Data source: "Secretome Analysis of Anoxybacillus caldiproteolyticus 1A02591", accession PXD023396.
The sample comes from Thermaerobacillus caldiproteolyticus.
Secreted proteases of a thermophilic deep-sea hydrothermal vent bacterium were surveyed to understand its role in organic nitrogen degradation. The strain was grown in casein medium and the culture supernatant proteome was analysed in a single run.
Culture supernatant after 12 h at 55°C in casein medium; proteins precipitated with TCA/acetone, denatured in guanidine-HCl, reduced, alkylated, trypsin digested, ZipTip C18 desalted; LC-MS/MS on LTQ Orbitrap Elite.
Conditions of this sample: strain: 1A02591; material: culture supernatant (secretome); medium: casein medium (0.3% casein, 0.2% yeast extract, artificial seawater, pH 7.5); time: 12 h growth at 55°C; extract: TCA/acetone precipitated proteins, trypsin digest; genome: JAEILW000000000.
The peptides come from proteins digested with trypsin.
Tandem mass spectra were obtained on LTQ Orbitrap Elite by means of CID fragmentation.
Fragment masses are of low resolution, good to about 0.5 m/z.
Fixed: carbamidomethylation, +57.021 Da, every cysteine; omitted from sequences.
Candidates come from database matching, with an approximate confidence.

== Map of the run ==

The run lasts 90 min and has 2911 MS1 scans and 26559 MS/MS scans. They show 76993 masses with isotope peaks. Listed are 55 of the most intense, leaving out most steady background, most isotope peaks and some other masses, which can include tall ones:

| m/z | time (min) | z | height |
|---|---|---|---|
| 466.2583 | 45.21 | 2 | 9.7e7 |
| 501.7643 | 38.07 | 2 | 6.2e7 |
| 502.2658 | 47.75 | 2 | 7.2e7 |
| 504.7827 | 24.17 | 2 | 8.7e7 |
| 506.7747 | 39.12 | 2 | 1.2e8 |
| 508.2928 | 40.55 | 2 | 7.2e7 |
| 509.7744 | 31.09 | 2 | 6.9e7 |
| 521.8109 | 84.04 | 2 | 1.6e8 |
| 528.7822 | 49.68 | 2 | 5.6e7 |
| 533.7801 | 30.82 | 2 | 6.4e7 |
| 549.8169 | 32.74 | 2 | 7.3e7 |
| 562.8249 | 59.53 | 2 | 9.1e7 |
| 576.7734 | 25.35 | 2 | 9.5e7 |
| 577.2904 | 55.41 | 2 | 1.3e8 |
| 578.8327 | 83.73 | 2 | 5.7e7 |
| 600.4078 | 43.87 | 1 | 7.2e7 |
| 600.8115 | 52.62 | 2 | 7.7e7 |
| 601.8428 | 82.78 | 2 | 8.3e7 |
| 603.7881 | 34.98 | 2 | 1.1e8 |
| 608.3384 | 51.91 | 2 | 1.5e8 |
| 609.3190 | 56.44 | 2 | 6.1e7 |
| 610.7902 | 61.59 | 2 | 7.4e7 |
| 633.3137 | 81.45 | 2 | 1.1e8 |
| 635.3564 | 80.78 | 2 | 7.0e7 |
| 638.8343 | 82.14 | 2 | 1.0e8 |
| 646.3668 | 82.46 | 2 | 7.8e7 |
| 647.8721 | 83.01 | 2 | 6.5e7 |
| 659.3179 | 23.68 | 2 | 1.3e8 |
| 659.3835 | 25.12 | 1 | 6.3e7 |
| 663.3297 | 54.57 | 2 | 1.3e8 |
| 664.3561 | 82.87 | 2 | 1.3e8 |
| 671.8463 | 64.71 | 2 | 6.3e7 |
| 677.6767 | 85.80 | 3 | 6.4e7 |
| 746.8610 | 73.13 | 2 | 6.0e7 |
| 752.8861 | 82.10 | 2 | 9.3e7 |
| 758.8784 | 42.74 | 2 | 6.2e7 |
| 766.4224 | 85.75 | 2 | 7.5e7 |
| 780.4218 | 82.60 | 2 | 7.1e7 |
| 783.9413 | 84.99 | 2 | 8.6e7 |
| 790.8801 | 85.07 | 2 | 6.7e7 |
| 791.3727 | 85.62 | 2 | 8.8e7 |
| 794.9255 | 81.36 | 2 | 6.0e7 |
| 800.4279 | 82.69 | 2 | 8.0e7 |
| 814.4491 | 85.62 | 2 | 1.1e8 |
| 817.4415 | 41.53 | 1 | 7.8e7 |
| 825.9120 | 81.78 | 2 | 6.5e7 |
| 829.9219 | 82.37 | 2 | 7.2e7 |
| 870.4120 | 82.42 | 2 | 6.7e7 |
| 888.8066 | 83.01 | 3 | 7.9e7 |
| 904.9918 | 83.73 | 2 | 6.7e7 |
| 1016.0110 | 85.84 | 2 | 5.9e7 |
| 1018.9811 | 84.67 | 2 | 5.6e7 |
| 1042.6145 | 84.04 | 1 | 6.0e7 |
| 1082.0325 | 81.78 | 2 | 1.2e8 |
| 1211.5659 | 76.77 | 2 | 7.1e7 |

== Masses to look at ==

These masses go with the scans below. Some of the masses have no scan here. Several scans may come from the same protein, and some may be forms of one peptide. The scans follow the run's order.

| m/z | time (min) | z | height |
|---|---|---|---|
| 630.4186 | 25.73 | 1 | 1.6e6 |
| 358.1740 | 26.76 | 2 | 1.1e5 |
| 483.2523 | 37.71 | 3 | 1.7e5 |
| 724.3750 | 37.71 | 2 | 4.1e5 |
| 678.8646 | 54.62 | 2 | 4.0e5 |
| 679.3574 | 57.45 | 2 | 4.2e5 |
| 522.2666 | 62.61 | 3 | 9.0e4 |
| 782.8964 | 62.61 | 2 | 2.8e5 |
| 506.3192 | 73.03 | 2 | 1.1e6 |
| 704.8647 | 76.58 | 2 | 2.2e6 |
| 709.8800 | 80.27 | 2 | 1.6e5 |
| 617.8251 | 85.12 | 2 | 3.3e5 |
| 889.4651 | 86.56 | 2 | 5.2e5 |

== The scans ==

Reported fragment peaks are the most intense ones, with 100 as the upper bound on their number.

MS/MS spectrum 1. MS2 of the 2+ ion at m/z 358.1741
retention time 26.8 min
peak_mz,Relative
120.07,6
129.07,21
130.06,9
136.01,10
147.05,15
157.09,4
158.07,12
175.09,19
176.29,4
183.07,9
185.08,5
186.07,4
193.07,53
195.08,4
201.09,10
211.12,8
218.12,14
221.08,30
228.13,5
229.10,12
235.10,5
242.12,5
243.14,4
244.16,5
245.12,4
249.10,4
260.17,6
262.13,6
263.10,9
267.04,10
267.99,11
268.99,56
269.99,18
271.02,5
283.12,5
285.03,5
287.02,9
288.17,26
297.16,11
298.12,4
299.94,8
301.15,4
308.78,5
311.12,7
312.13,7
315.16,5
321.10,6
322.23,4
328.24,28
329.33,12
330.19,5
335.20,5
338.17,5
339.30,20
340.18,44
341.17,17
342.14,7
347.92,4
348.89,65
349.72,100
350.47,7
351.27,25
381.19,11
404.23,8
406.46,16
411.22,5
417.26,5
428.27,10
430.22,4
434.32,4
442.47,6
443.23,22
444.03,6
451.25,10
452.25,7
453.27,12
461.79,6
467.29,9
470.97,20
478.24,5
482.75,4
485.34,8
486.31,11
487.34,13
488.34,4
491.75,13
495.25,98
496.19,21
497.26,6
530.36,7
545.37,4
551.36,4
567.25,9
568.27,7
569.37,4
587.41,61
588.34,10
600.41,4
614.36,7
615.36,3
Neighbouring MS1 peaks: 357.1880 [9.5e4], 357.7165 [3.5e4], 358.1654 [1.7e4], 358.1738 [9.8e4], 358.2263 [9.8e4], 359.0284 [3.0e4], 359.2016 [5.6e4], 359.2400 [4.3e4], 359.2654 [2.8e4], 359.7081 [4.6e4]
Ion assignments: none made
Assignment: not identified

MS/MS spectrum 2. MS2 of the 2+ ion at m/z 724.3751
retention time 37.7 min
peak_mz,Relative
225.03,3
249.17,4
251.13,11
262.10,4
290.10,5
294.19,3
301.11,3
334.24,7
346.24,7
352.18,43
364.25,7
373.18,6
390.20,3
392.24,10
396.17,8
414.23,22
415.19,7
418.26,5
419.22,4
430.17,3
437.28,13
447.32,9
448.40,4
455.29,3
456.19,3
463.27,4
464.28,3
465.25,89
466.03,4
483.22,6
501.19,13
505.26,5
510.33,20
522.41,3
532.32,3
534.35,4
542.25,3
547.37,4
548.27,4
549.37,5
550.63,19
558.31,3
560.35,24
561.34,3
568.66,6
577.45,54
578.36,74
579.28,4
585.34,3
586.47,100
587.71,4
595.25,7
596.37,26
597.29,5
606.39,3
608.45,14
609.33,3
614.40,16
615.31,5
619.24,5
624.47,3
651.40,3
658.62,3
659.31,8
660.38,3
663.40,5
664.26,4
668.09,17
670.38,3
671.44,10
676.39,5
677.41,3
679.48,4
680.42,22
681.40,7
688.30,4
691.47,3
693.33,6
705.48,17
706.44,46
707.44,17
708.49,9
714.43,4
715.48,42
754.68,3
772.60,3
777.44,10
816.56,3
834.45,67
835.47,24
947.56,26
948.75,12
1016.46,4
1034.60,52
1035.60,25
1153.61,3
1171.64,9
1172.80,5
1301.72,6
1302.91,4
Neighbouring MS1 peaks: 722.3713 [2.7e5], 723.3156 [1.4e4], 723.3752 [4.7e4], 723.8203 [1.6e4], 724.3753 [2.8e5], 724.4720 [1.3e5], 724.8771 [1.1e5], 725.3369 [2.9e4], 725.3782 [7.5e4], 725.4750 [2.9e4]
Ion assignments: y4 = 418.26, y5 +E = 547.37, y6 +E = 676.39, y7 +T = 777.44, y8 +G = 834.45, y9 +I = 947.56, y10 +S = 1034.60, y11 +H = 1171.64, y11^2 = 586.47, y12^2 +Y = 668.09, b3 +IYH = 414.23, b4 +S = 501.19, b5 +I = 614.40, b6 +G = 671.44, b12 = 1301.72, y9-H2O^2 = 465.25, y10-H2O = 1016.46, y11-H2O = 1153.61, y11-H2O^2 = 577.45, b3-H2O = 396.17, b4-H2O = 483.22, b5-H2O = 596.37, a2 = 249.17, precursor-H2O^2 = 715.48, b3+i = 415.19, b5-H2O+i = 597.29, b5+i = 615.31, y6+i = 677.41, y8+i = 835.47, y9+i = 948.75, y10+i = 1035.60, y11+i = 1172.80, b12+i = 1302.91
Assignment: IYHSIGTEETAVK
Probability: 99%
Protein: Enterochelin esterase-like enzyme (HNR31_001749, A0A7V9Z6S9, Thermaerobacillus caldiproteolyticus)

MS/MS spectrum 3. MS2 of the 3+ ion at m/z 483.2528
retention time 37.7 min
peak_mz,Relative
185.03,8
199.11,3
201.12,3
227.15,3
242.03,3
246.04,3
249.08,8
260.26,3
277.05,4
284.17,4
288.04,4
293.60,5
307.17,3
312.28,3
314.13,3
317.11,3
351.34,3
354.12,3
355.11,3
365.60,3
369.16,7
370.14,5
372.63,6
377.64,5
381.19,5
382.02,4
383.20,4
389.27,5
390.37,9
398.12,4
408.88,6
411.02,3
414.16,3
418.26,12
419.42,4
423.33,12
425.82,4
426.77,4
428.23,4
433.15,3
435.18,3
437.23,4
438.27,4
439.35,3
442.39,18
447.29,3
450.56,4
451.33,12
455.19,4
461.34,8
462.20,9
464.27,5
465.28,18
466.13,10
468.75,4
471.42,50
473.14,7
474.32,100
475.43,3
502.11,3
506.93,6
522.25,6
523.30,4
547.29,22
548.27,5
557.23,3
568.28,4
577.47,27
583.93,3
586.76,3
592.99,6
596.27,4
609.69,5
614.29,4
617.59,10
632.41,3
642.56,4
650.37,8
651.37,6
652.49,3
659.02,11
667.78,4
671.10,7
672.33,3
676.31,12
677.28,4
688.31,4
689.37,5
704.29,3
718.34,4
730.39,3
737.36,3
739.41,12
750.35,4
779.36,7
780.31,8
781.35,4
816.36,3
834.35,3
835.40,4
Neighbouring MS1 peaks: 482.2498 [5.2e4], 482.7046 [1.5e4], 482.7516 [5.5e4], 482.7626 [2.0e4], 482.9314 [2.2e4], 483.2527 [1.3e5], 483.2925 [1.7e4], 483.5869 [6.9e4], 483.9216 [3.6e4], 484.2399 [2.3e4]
Same neutral mass as scan 2, in a different charge state and at about the same time. Recurring here: that scan's b3, b5, y4, y5, y6 and y8.
Ion assignments: y3 +AVK = 317.11, y4 +T = 418.26, y5 +E = 547.29, y6 +E = 676.31, y8 +GT = 834.35, y9^2 +I = 474.32, b2 +IY = 277.05, b3 +H = 414.16, b5 +SI = 614.29, b8^2 +GTE = 451.33, y9-H2O^2 = 465.28, y11-H2O^2 = 577.47, y12-H2O^2 = 659.02, b8-H2O^2 = 442.39, a2 = 249.08, y4+i = 419.42, y5+i = 548.27, y6+i = 677.28
Assignment: IYHSIGTEETAVK
Probability: 99%
Protein: Enterochelin esterase-like enzyme (HNR31_001749, A0A7V9Z6S9, Thermaerobacillus caldiproteolyticus)

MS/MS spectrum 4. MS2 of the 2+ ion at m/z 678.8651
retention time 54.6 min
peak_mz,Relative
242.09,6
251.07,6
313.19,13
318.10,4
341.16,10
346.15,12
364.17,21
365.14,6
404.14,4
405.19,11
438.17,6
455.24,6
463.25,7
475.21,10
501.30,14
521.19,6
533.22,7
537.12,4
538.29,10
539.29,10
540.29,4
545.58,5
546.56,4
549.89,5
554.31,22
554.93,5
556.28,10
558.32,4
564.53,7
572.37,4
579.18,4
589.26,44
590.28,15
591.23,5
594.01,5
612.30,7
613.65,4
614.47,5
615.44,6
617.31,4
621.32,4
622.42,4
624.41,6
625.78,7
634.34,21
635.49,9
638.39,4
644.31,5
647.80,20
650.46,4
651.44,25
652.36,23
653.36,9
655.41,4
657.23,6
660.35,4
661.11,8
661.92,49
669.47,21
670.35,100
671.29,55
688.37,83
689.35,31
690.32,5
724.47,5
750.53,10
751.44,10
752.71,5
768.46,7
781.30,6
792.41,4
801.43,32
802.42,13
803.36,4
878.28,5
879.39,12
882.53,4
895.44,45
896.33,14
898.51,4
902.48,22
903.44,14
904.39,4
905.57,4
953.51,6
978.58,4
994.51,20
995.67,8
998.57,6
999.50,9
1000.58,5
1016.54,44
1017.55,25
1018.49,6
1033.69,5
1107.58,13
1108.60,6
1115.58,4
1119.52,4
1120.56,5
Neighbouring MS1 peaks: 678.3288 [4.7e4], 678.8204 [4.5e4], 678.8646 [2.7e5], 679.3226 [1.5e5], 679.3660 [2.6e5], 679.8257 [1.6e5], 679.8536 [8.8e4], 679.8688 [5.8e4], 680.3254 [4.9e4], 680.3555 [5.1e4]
Ion assignments: y3 +NGR = 346.15, y4 +E = 475.21, y5 +N = 589.26, y6 +V = 688.37, y7 +I = 801.43, y8 +T = 902.48, y9 +N = 1016.54, y10 +V = 1115.58, b3 +IGA = 242.09, b4 +V = 341.16, b5 +N = 455.24, b6 +T = 556.28, b7 +I = 669.47, b8 +V = 768.46, b9 +N = 882.53, y9-H2O = 998.57, y9-NH3 = 999.50, b5-NH3 = 438.17, b6-H2O = 538.29, b7-H2O = 651.44, b8-H2O = 750.53, b8-NH3 = 751.44, b10-NH3 = 994.51, b11-H2O = 1107.58, a4 = 313.19, y5+i = 590.28, y6+i = 689.35, y7+i = 802.42, y8+i = 903.44, b10-NH3+i = 995.67, y9-NH3+i = 1000.58, y9+i = 1017.55
Assignment: IGAVNTIVNENGR
Probability: 99%
Protein: Shikimate dehydrogenase (NADP(+)) (aroE, A0A7V9Z3V3, Thermaerobacillus caldiproteolyticus)

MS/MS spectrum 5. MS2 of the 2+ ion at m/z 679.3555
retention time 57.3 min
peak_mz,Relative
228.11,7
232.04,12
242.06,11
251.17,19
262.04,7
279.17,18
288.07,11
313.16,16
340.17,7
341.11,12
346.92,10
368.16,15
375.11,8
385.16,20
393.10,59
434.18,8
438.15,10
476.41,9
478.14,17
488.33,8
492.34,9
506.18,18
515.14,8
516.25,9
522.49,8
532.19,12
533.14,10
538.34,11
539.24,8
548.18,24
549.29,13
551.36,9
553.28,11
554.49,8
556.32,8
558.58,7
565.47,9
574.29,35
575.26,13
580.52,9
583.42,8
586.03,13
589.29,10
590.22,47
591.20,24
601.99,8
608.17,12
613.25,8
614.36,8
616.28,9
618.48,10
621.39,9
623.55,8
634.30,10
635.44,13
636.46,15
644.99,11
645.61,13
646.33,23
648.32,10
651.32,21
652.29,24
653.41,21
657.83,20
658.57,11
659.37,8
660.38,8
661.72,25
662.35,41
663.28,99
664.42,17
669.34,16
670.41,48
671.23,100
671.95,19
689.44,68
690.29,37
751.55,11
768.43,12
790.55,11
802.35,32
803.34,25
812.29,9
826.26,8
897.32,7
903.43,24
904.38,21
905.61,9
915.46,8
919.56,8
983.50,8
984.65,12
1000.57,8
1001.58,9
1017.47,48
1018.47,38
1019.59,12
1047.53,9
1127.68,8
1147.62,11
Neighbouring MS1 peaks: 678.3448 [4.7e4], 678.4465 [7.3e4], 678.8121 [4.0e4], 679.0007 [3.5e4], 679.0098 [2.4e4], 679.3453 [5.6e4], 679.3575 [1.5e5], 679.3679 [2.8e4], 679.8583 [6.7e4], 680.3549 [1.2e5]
Against scan 4, the neutral mass is about 0.98 Da heavier. Shared peaks include that scan's b3, b4, b6, b7 and b8.
Ion assignments: y2 +GR = 232.04, y5 +NEN[Deamidated] = 590.22, y6 +V = 689.44, y7 +I = 802.35, y8 +T = 903.43, y9 +N = 1017.47, b3 +IGA = 242.06, b4 +V = 341.11, b6 +NT = 556.32, b7 +I = 669.34, b8 +V = 768.43, b5-NH3 = 438.15, b7-H2O = 651.32, a4 = 313.16, a10 = 983.50, precursor-H2O^2 = 670.41, y6+i = 690.29, y9+i = 1018.47
Assignment: IGAVNTIVNEN[Deamidated]GR
Probability: 95%
Protein: Shikimate dehydrogenase (NADP(+)) (aroE, A0A7V9Z3V3, Thermaerobacillus caldiproteolyticus)

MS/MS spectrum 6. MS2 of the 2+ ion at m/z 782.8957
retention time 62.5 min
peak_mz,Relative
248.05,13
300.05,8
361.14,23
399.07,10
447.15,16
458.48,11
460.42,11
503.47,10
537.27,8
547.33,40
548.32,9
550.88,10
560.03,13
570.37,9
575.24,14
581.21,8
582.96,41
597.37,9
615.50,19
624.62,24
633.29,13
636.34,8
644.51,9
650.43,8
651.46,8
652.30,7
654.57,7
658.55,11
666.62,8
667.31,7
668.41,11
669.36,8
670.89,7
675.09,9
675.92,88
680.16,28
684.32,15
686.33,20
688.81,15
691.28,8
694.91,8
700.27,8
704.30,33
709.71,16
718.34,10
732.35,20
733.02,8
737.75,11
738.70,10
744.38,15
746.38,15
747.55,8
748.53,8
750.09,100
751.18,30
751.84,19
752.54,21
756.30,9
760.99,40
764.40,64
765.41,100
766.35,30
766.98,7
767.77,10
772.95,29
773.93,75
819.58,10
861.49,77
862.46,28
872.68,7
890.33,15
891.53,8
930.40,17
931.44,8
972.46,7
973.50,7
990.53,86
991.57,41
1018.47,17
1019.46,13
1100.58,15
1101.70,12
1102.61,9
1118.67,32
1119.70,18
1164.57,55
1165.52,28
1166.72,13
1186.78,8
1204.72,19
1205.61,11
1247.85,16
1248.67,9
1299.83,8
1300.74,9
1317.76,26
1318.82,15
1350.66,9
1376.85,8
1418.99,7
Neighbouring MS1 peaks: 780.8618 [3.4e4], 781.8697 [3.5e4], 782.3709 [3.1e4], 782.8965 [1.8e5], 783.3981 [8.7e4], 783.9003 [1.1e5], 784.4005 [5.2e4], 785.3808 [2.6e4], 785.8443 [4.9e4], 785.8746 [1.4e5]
Ion assignments: y2 +TK = 248.05, y3 +L = 361.14, y4 +V = 460.42, y5 +S = 547.33, y7 +WQ = 861.49, y8 +E = 990.53, y9 +K = 1118.67, y9^2 = 560.03, y10^2 +E = 624.62, y11 +E = 1376.85, y11^2 = 688.81, y12^2 +S = 732.35, b4 = 447.15, b5 +K = 575.24, b6 +E = 704.30, b7 +W = 890.33, b8 +Q = 1018.47, b11 +SVL = 1317.76, y8-H2O = 972.46, y8-NH3 = 973.50, y9-H2O = 1100.58, b3-H2O = 300.05, b6-H2O = 686.33, precursor-H2O^2 = 773.93, y5+i = 548.32, y7+i = 862.46, y8+i = 991.57, b8+i = 1019.46, y9-H2O+i = 1101.70, y9+i = 1119.70, b11+i = 1318.82
Assignment: TSEEKEWQSVLTK
Probability: 99%
Protein: Uncharacterized protein (HNR31_000227, A0A7W0BXD7, Thermaerobacillus caldiproteolyticus)

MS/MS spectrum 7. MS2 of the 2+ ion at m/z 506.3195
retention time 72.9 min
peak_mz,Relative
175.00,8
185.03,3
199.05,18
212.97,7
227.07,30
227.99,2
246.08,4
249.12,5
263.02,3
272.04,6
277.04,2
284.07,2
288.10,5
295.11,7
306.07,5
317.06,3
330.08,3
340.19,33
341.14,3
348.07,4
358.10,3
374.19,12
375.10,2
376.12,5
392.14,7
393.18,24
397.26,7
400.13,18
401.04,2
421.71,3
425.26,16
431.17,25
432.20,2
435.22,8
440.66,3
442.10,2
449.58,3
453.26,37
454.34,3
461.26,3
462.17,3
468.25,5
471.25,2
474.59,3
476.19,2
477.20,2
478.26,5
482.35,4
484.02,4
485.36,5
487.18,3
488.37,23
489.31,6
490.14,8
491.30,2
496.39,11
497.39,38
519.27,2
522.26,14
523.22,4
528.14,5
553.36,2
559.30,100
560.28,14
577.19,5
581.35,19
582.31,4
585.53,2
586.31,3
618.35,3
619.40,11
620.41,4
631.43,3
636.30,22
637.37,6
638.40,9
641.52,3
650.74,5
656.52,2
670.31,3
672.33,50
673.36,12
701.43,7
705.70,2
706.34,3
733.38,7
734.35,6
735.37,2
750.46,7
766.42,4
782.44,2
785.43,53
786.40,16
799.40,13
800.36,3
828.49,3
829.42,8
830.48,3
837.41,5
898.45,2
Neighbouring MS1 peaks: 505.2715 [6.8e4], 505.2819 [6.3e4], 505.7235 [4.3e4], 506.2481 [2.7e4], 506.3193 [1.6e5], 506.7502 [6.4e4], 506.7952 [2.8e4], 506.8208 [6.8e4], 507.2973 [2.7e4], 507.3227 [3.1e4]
Ion assignments: y1 +R = 175.00, y2 +A = 246.08, y3 +A = 317.06, y4 +G = 374.19, y5 +G = 431.17, y7 +GA = 559.30, y8 +I = 672.33, y9 +L = 785.43, y9^2 = 393.18, y10 +L = 898.45, b2 +IL = 227.07, b3 +L = 340.19, b4 +I = 453.26, b6 +GA = 581.35, b7 +G = 638.40, b9 +GA = 766.42, b10 +A = 837.41, b4-H2O = 435.22, a2 = 199.05, a4 = 425.26, precursor-H2O^2 = 497.39, y4+i = 375.10, y5+i = 432.20, b4+i = 454.34, y7+i = 560.28, b6+i = 582.31, y8+i = 673.36, y9+i = 786.40
Assignment: ILLIGAGGAAR
Probability: 99%
Protein: Shikimate dehydrogenase (NADP(+)) (aroE, A0A7V9Z3V3, Thermaerobacillus caldiproteolyticus)

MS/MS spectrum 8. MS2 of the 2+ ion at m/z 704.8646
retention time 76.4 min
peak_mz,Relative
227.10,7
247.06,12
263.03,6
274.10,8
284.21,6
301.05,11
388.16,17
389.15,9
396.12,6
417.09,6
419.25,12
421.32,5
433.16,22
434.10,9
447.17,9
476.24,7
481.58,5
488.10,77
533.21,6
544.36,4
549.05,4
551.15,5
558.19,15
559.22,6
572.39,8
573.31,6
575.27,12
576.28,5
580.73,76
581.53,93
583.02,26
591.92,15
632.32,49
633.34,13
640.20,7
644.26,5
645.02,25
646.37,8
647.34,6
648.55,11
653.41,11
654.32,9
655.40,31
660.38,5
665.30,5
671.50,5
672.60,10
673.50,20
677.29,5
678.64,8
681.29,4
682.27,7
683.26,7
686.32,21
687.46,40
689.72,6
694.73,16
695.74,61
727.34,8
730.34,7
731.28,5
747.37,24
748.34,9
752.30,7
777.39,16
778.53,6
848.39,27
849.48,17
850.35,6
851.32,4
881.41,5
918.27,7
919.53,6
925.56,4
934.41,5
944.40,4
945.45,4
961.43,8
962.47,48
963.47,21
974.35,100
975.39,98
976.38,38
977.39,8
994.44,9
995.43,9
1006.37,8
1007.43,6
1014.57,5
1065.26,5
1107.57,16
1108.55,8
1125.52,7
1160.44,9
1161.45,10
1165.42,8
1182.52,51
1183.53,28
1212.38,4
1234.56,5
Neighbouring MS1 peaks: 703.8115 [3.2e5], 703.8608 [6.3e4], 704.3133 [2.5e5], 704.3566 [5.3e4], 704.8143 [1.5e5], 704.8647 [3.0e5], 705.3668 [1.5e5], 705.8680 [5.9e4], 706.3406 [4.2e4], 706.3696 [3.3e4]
Ion assignments: y2 +VR = 274.10, y3 +F = 421.32, y5 +PG = 575.27, y6 +G = 632.32, y7 +D = 747.37, y8 +T = 848.39, y9 +N = 962.47, y10 +Y = 1125.52, y11 +G = 1182.52, y11^2 = 591.92, y12^2 +I = 648.55, b2 +LI = 227.10, b3 +G = 284.21, b4 +Y = 447.17, b7 +NTD = 777.39, b12 = 1234.56, y5-NH3 = 558.19, y7-NH3 = 730.34, y9-H2O = 944.40, y9-NH3 = 945.45, y11-NH3 = 1165.42, b5-NH3 = 544.36, b6-H2O = 644.26, a4 = 419.25, a5 = 533.21, a11 or y10-H2O = 1107.57, precursor-H2O^2 = 695.74, y5-NH3+i = 559.22, y5+i = 576.28, y6+i = 633.34, y7+i = 748.34, b7+i = 778.53, y8+i = 849.48, y9+i = 963.47, y11+i = 1183.53
Assignment: LIGYNTDGPGFVR
Probability: 99%
Protein: Shikimate dehydrogenase (NADP(+)) (aroE, A0A7V9Z3V3, Thermaerobacillus caldiproteolyticus)

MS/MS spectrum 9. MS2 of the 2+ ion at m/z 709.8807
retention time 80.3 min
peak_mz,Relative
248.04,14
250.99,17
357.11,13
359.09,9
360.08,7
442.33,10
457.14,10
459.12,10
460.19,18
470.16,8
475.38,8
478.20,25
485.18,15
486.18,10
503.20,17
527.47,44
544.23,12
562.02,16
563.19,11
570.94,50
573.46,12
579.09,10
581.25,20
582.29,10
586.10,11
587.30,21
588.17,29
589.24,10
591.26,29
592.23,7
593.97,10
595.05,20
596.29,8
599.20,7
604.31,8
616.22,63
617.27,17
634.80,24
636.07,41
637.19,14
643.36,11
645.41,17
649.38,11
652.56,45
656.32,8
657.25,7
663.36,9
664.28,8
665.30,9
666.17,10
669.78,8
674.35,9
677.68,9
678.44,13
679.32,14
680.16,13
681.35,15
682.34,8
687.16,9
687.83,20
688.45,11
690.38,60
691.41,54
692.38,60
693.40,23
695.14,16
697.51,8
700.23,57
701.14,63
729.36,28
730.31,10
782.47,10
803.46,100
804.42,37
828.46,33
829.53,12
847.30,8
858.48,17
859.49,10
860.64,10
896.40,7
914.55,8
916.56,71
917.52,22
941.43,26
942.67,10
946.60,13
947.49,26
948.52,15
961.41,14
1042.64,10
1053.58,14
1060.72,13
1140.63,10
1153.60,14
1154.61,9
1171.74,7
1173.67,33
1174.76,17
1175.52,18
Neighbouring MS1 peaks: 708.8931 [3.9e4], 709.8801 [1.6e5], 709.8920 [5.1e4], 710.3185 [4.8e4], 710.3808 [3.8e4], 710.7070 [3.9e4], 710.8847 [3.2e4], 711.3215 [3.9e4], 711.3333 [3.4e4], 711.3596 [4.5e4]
Ion assignments: y2 +TK = 248.04, y4 +TE = 478.20, y5 +L = 591.26, y6 +V = 690.38, y7 +I = 803.46, y8 +L = 916.56, y9 +H = 1053.58, y9^2 = 527.47, y10 +S = 1140.63, y10^2 = 570.94, y11^2 +Y = 652.56, b4 = 503.20, b5 +L = 616.22, b6 +I = 729.36, b7 +V = 828.46, b8 +L = 941.43, b10 +TE = 1171.74, y4-H2O = 460.19, b4-H2O = 485.18, b5-NH3 = 599.20, b10-H2O = 1153.60, a2 = 250.99, precursor-H2O^2 = 701.14, y5+i = 592.23, b5+i = 617.27, b6+i = 730.31, y7+i = 804.42, b7+i = 829.53, y8+i = 917.52, b10-H2O+i = 1154.61
Assignment: DYSHLIVLTETK
Probability: 99%
Protein: Uncharacterized protein (HNR31_000227, A0A7W0BXD7, Thermaerobacillus caldiproteolyticus)

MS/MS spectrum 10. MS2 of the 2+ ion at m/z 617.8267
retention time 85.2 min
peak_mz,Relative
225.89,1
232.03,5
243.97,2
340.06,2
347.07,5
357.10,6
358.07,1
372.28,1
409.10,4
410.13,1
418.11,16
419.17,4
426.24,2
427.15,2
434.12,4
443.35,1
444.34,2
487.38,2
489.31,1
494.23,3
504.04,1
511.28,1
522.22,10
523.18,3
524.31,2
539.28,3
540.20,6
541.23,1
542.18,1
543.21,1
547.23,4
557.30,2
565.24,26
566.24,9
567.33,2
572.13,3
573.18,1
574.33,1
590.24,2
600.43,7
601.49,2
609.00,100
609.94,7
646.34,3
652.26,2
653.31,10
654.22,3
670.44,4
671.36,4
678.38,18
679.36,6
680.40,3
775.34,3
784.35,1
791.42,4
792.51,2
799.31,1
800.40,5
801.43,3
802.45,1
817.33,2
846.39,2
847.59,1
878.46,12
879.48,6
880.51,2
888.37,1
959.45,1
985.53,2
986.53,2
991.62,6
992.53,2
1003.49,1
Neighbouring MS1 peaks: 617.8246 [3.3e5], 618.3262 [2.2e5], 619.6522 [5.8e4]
Ion assignments: y2 +GR = 232.03, y3 +D = 347.07, y4 +A = 418.11, y5 +F = 565.24, y6 +L = 678.38, y7 +L = 791.42, y8 +S = 878.46, y9 +I = 991.62, b2 +QD = 243.97, b3 +I = 357.10, b5 +SL = 557.30, b6 +L = 670.44, y5-H2O = 547.23, b4-H2O = 426.24, b5-H2O = 539.28, b5-NH3 = 540.20, b6-H2O = 652.26, b6-NH3 = 653.31, b7-NH3 = 800.40, b9-H2O = 985.53, precursor-H2O^2 = 609.00, b3+i = 358.07, y4+i = 419.17, b5-NH3+i = 541.23, y5+i = 566.24, b6-NH3+i = 654.22, y6+i = 679.36, y7+i = 792.51, y8+i = 879.48, y9+i = 992.53
Assignment: QDISLLFADGR
Probability: 99%
Protein: Uncharacterized protein (HNR31_000227, A0A7W0BXD7, Thermaerobacillus caldiproteolyticus)

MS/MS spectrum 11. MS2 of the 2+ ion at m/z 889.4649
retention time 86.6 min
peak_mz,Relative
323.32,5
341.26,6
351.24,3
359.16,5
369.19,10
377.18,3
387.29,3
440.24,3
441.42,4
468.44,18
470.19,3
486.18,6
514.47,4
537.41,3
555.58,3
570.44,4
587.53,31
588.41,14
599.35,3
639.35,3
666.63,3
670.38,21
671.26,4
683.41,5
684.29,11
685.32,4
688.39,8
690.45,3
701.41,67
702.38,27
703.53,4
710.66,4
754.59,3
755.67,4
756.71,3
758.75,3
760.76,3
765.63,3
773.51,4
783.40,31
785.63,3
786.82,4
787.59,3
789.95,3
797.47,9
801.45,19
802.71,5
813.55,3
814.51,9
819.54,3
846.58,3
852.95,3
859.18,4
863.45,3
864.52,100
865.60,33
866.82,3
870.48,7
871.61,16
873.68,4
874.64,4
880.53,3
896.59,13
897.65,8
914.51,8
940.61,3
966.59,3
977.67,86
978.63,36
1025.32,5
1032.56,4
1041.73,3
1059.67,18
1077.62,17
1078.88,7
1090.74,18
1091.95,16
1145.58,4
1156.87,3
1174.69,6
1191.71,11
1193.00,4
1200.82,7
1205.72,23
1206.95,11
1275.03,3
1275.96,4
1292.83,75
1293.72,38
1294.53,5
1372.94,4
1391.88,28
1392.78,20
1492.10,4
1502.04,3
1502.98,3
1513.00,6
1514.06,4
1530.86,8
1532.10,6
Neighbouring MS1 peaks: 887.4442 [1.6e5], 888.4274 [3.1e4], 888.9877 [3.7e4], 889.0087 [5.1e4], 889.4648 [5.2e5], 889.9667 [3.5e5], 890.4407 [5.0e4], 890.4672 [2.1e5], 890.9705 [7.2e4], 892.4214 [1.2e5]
Ion assignments: y5 = 587.53, y6 +N = 701.41, y7 +Y = 864.52, y8 +I = 977.67, y9 +I = 1090.74, y10 +D = 1205.72, y11 +S = 1292.83, y12 +V = 1391.88, b4 = 387.29, b7 +VSD = 688.39, b8 +I = 801.45, b9 +I = 914.51, b10 +Y = 1077.62, b11 +N = 1191.71, b14 +PLE = 1530.86, y5-NH3 = 570.44, y7-H2O = 846.58, b4-H2O = 369.19, b5-H2O = 468.44, b7-H2O = 670.38, b8-H2O = 783.40, b9-H2O = 896.59, b10-H2O = 1059.67, b11-NH3 = 1174.69, a8 = 773.51, y5+i = 588.41, b7-H2O+i = 671.26, y6+i = 702.38, y7+i = 865.60, b9-H2O+i = 897.65, y8+i = 978.63, y11+i = 1293.72, y12+i = 1392.78
Assignment: EGTVVSDIIYNPLETK
Probability: 99%
Protein: Shikimate dehydrogenase (NADP(+)) (aroE, A0A7V9Z3V3, Thermaerobacillus caldiproteolyticus)

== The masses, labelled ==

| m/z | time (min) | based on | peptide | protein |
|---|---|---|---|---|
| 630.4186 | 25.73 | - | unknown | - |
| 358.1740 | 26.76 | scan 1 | unknown | - |
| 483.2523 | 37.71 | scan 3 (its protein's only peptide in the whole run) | IYHSIGTEETAVK | Enterochelin esterase-like enzyme (A0A7V9Z6S9) (rests on one peptide) |
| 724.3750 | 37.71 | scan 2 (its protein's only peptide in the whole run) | IYHSIGTEETAVK | Enterochelin esterase-like enzyme (A0A7V9Z6S9) (rests on one peptide) |
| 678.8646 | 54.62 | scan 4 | IGAVNTIVNENGR | aroE |
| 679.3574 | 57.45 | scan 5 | IGAVNTIVNEN[Deamidated]GR | aroE |
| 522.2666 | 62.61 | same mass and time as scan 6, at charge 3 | TSEEKEWQSVLTK | Uncharacterized protein (A0A7W0BXD7) |
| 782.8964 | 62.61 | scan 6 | TSEEKEWQSVLTK | Uncharacterized protein (A0A7W0BXD7) |
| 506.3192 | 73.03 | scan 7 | ILLIGAGGAAR | aroE |
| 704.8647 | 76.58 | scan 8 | LIGYNTDGPGFVR | aroE |
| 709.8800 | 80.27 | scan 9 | DYSHLIVLTETK | Uncharacterized protein (A0A7W0BXD7) |
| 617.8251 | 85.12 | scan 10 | QDISLLFADGR | Uncharacterized protein (A0A7W0BXD7) |
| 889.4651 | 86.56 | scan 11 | EGTVVSDIIYNPLETK | aroE |

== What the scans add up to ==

- Scans 4, 5, 7, 8 and 11: 4 peptides of Shikimate dehydrogenase (NADP(+)) (aroE, A0A7V9Z3V3, Thermaerobacillus caldiproteolyticus). These scans cover residues 83-108, 123-133 and 212-227 of its 282 residues.
- Scans 6, 9 and 10: 3 peptides of Uncharacterized protein (HNR31_000227, A0A7W0BXD7, Thermaerobacillus caldiproteolyticus). These scans cover residues 80-90, 164-176 and 266-277 of its 289 residues.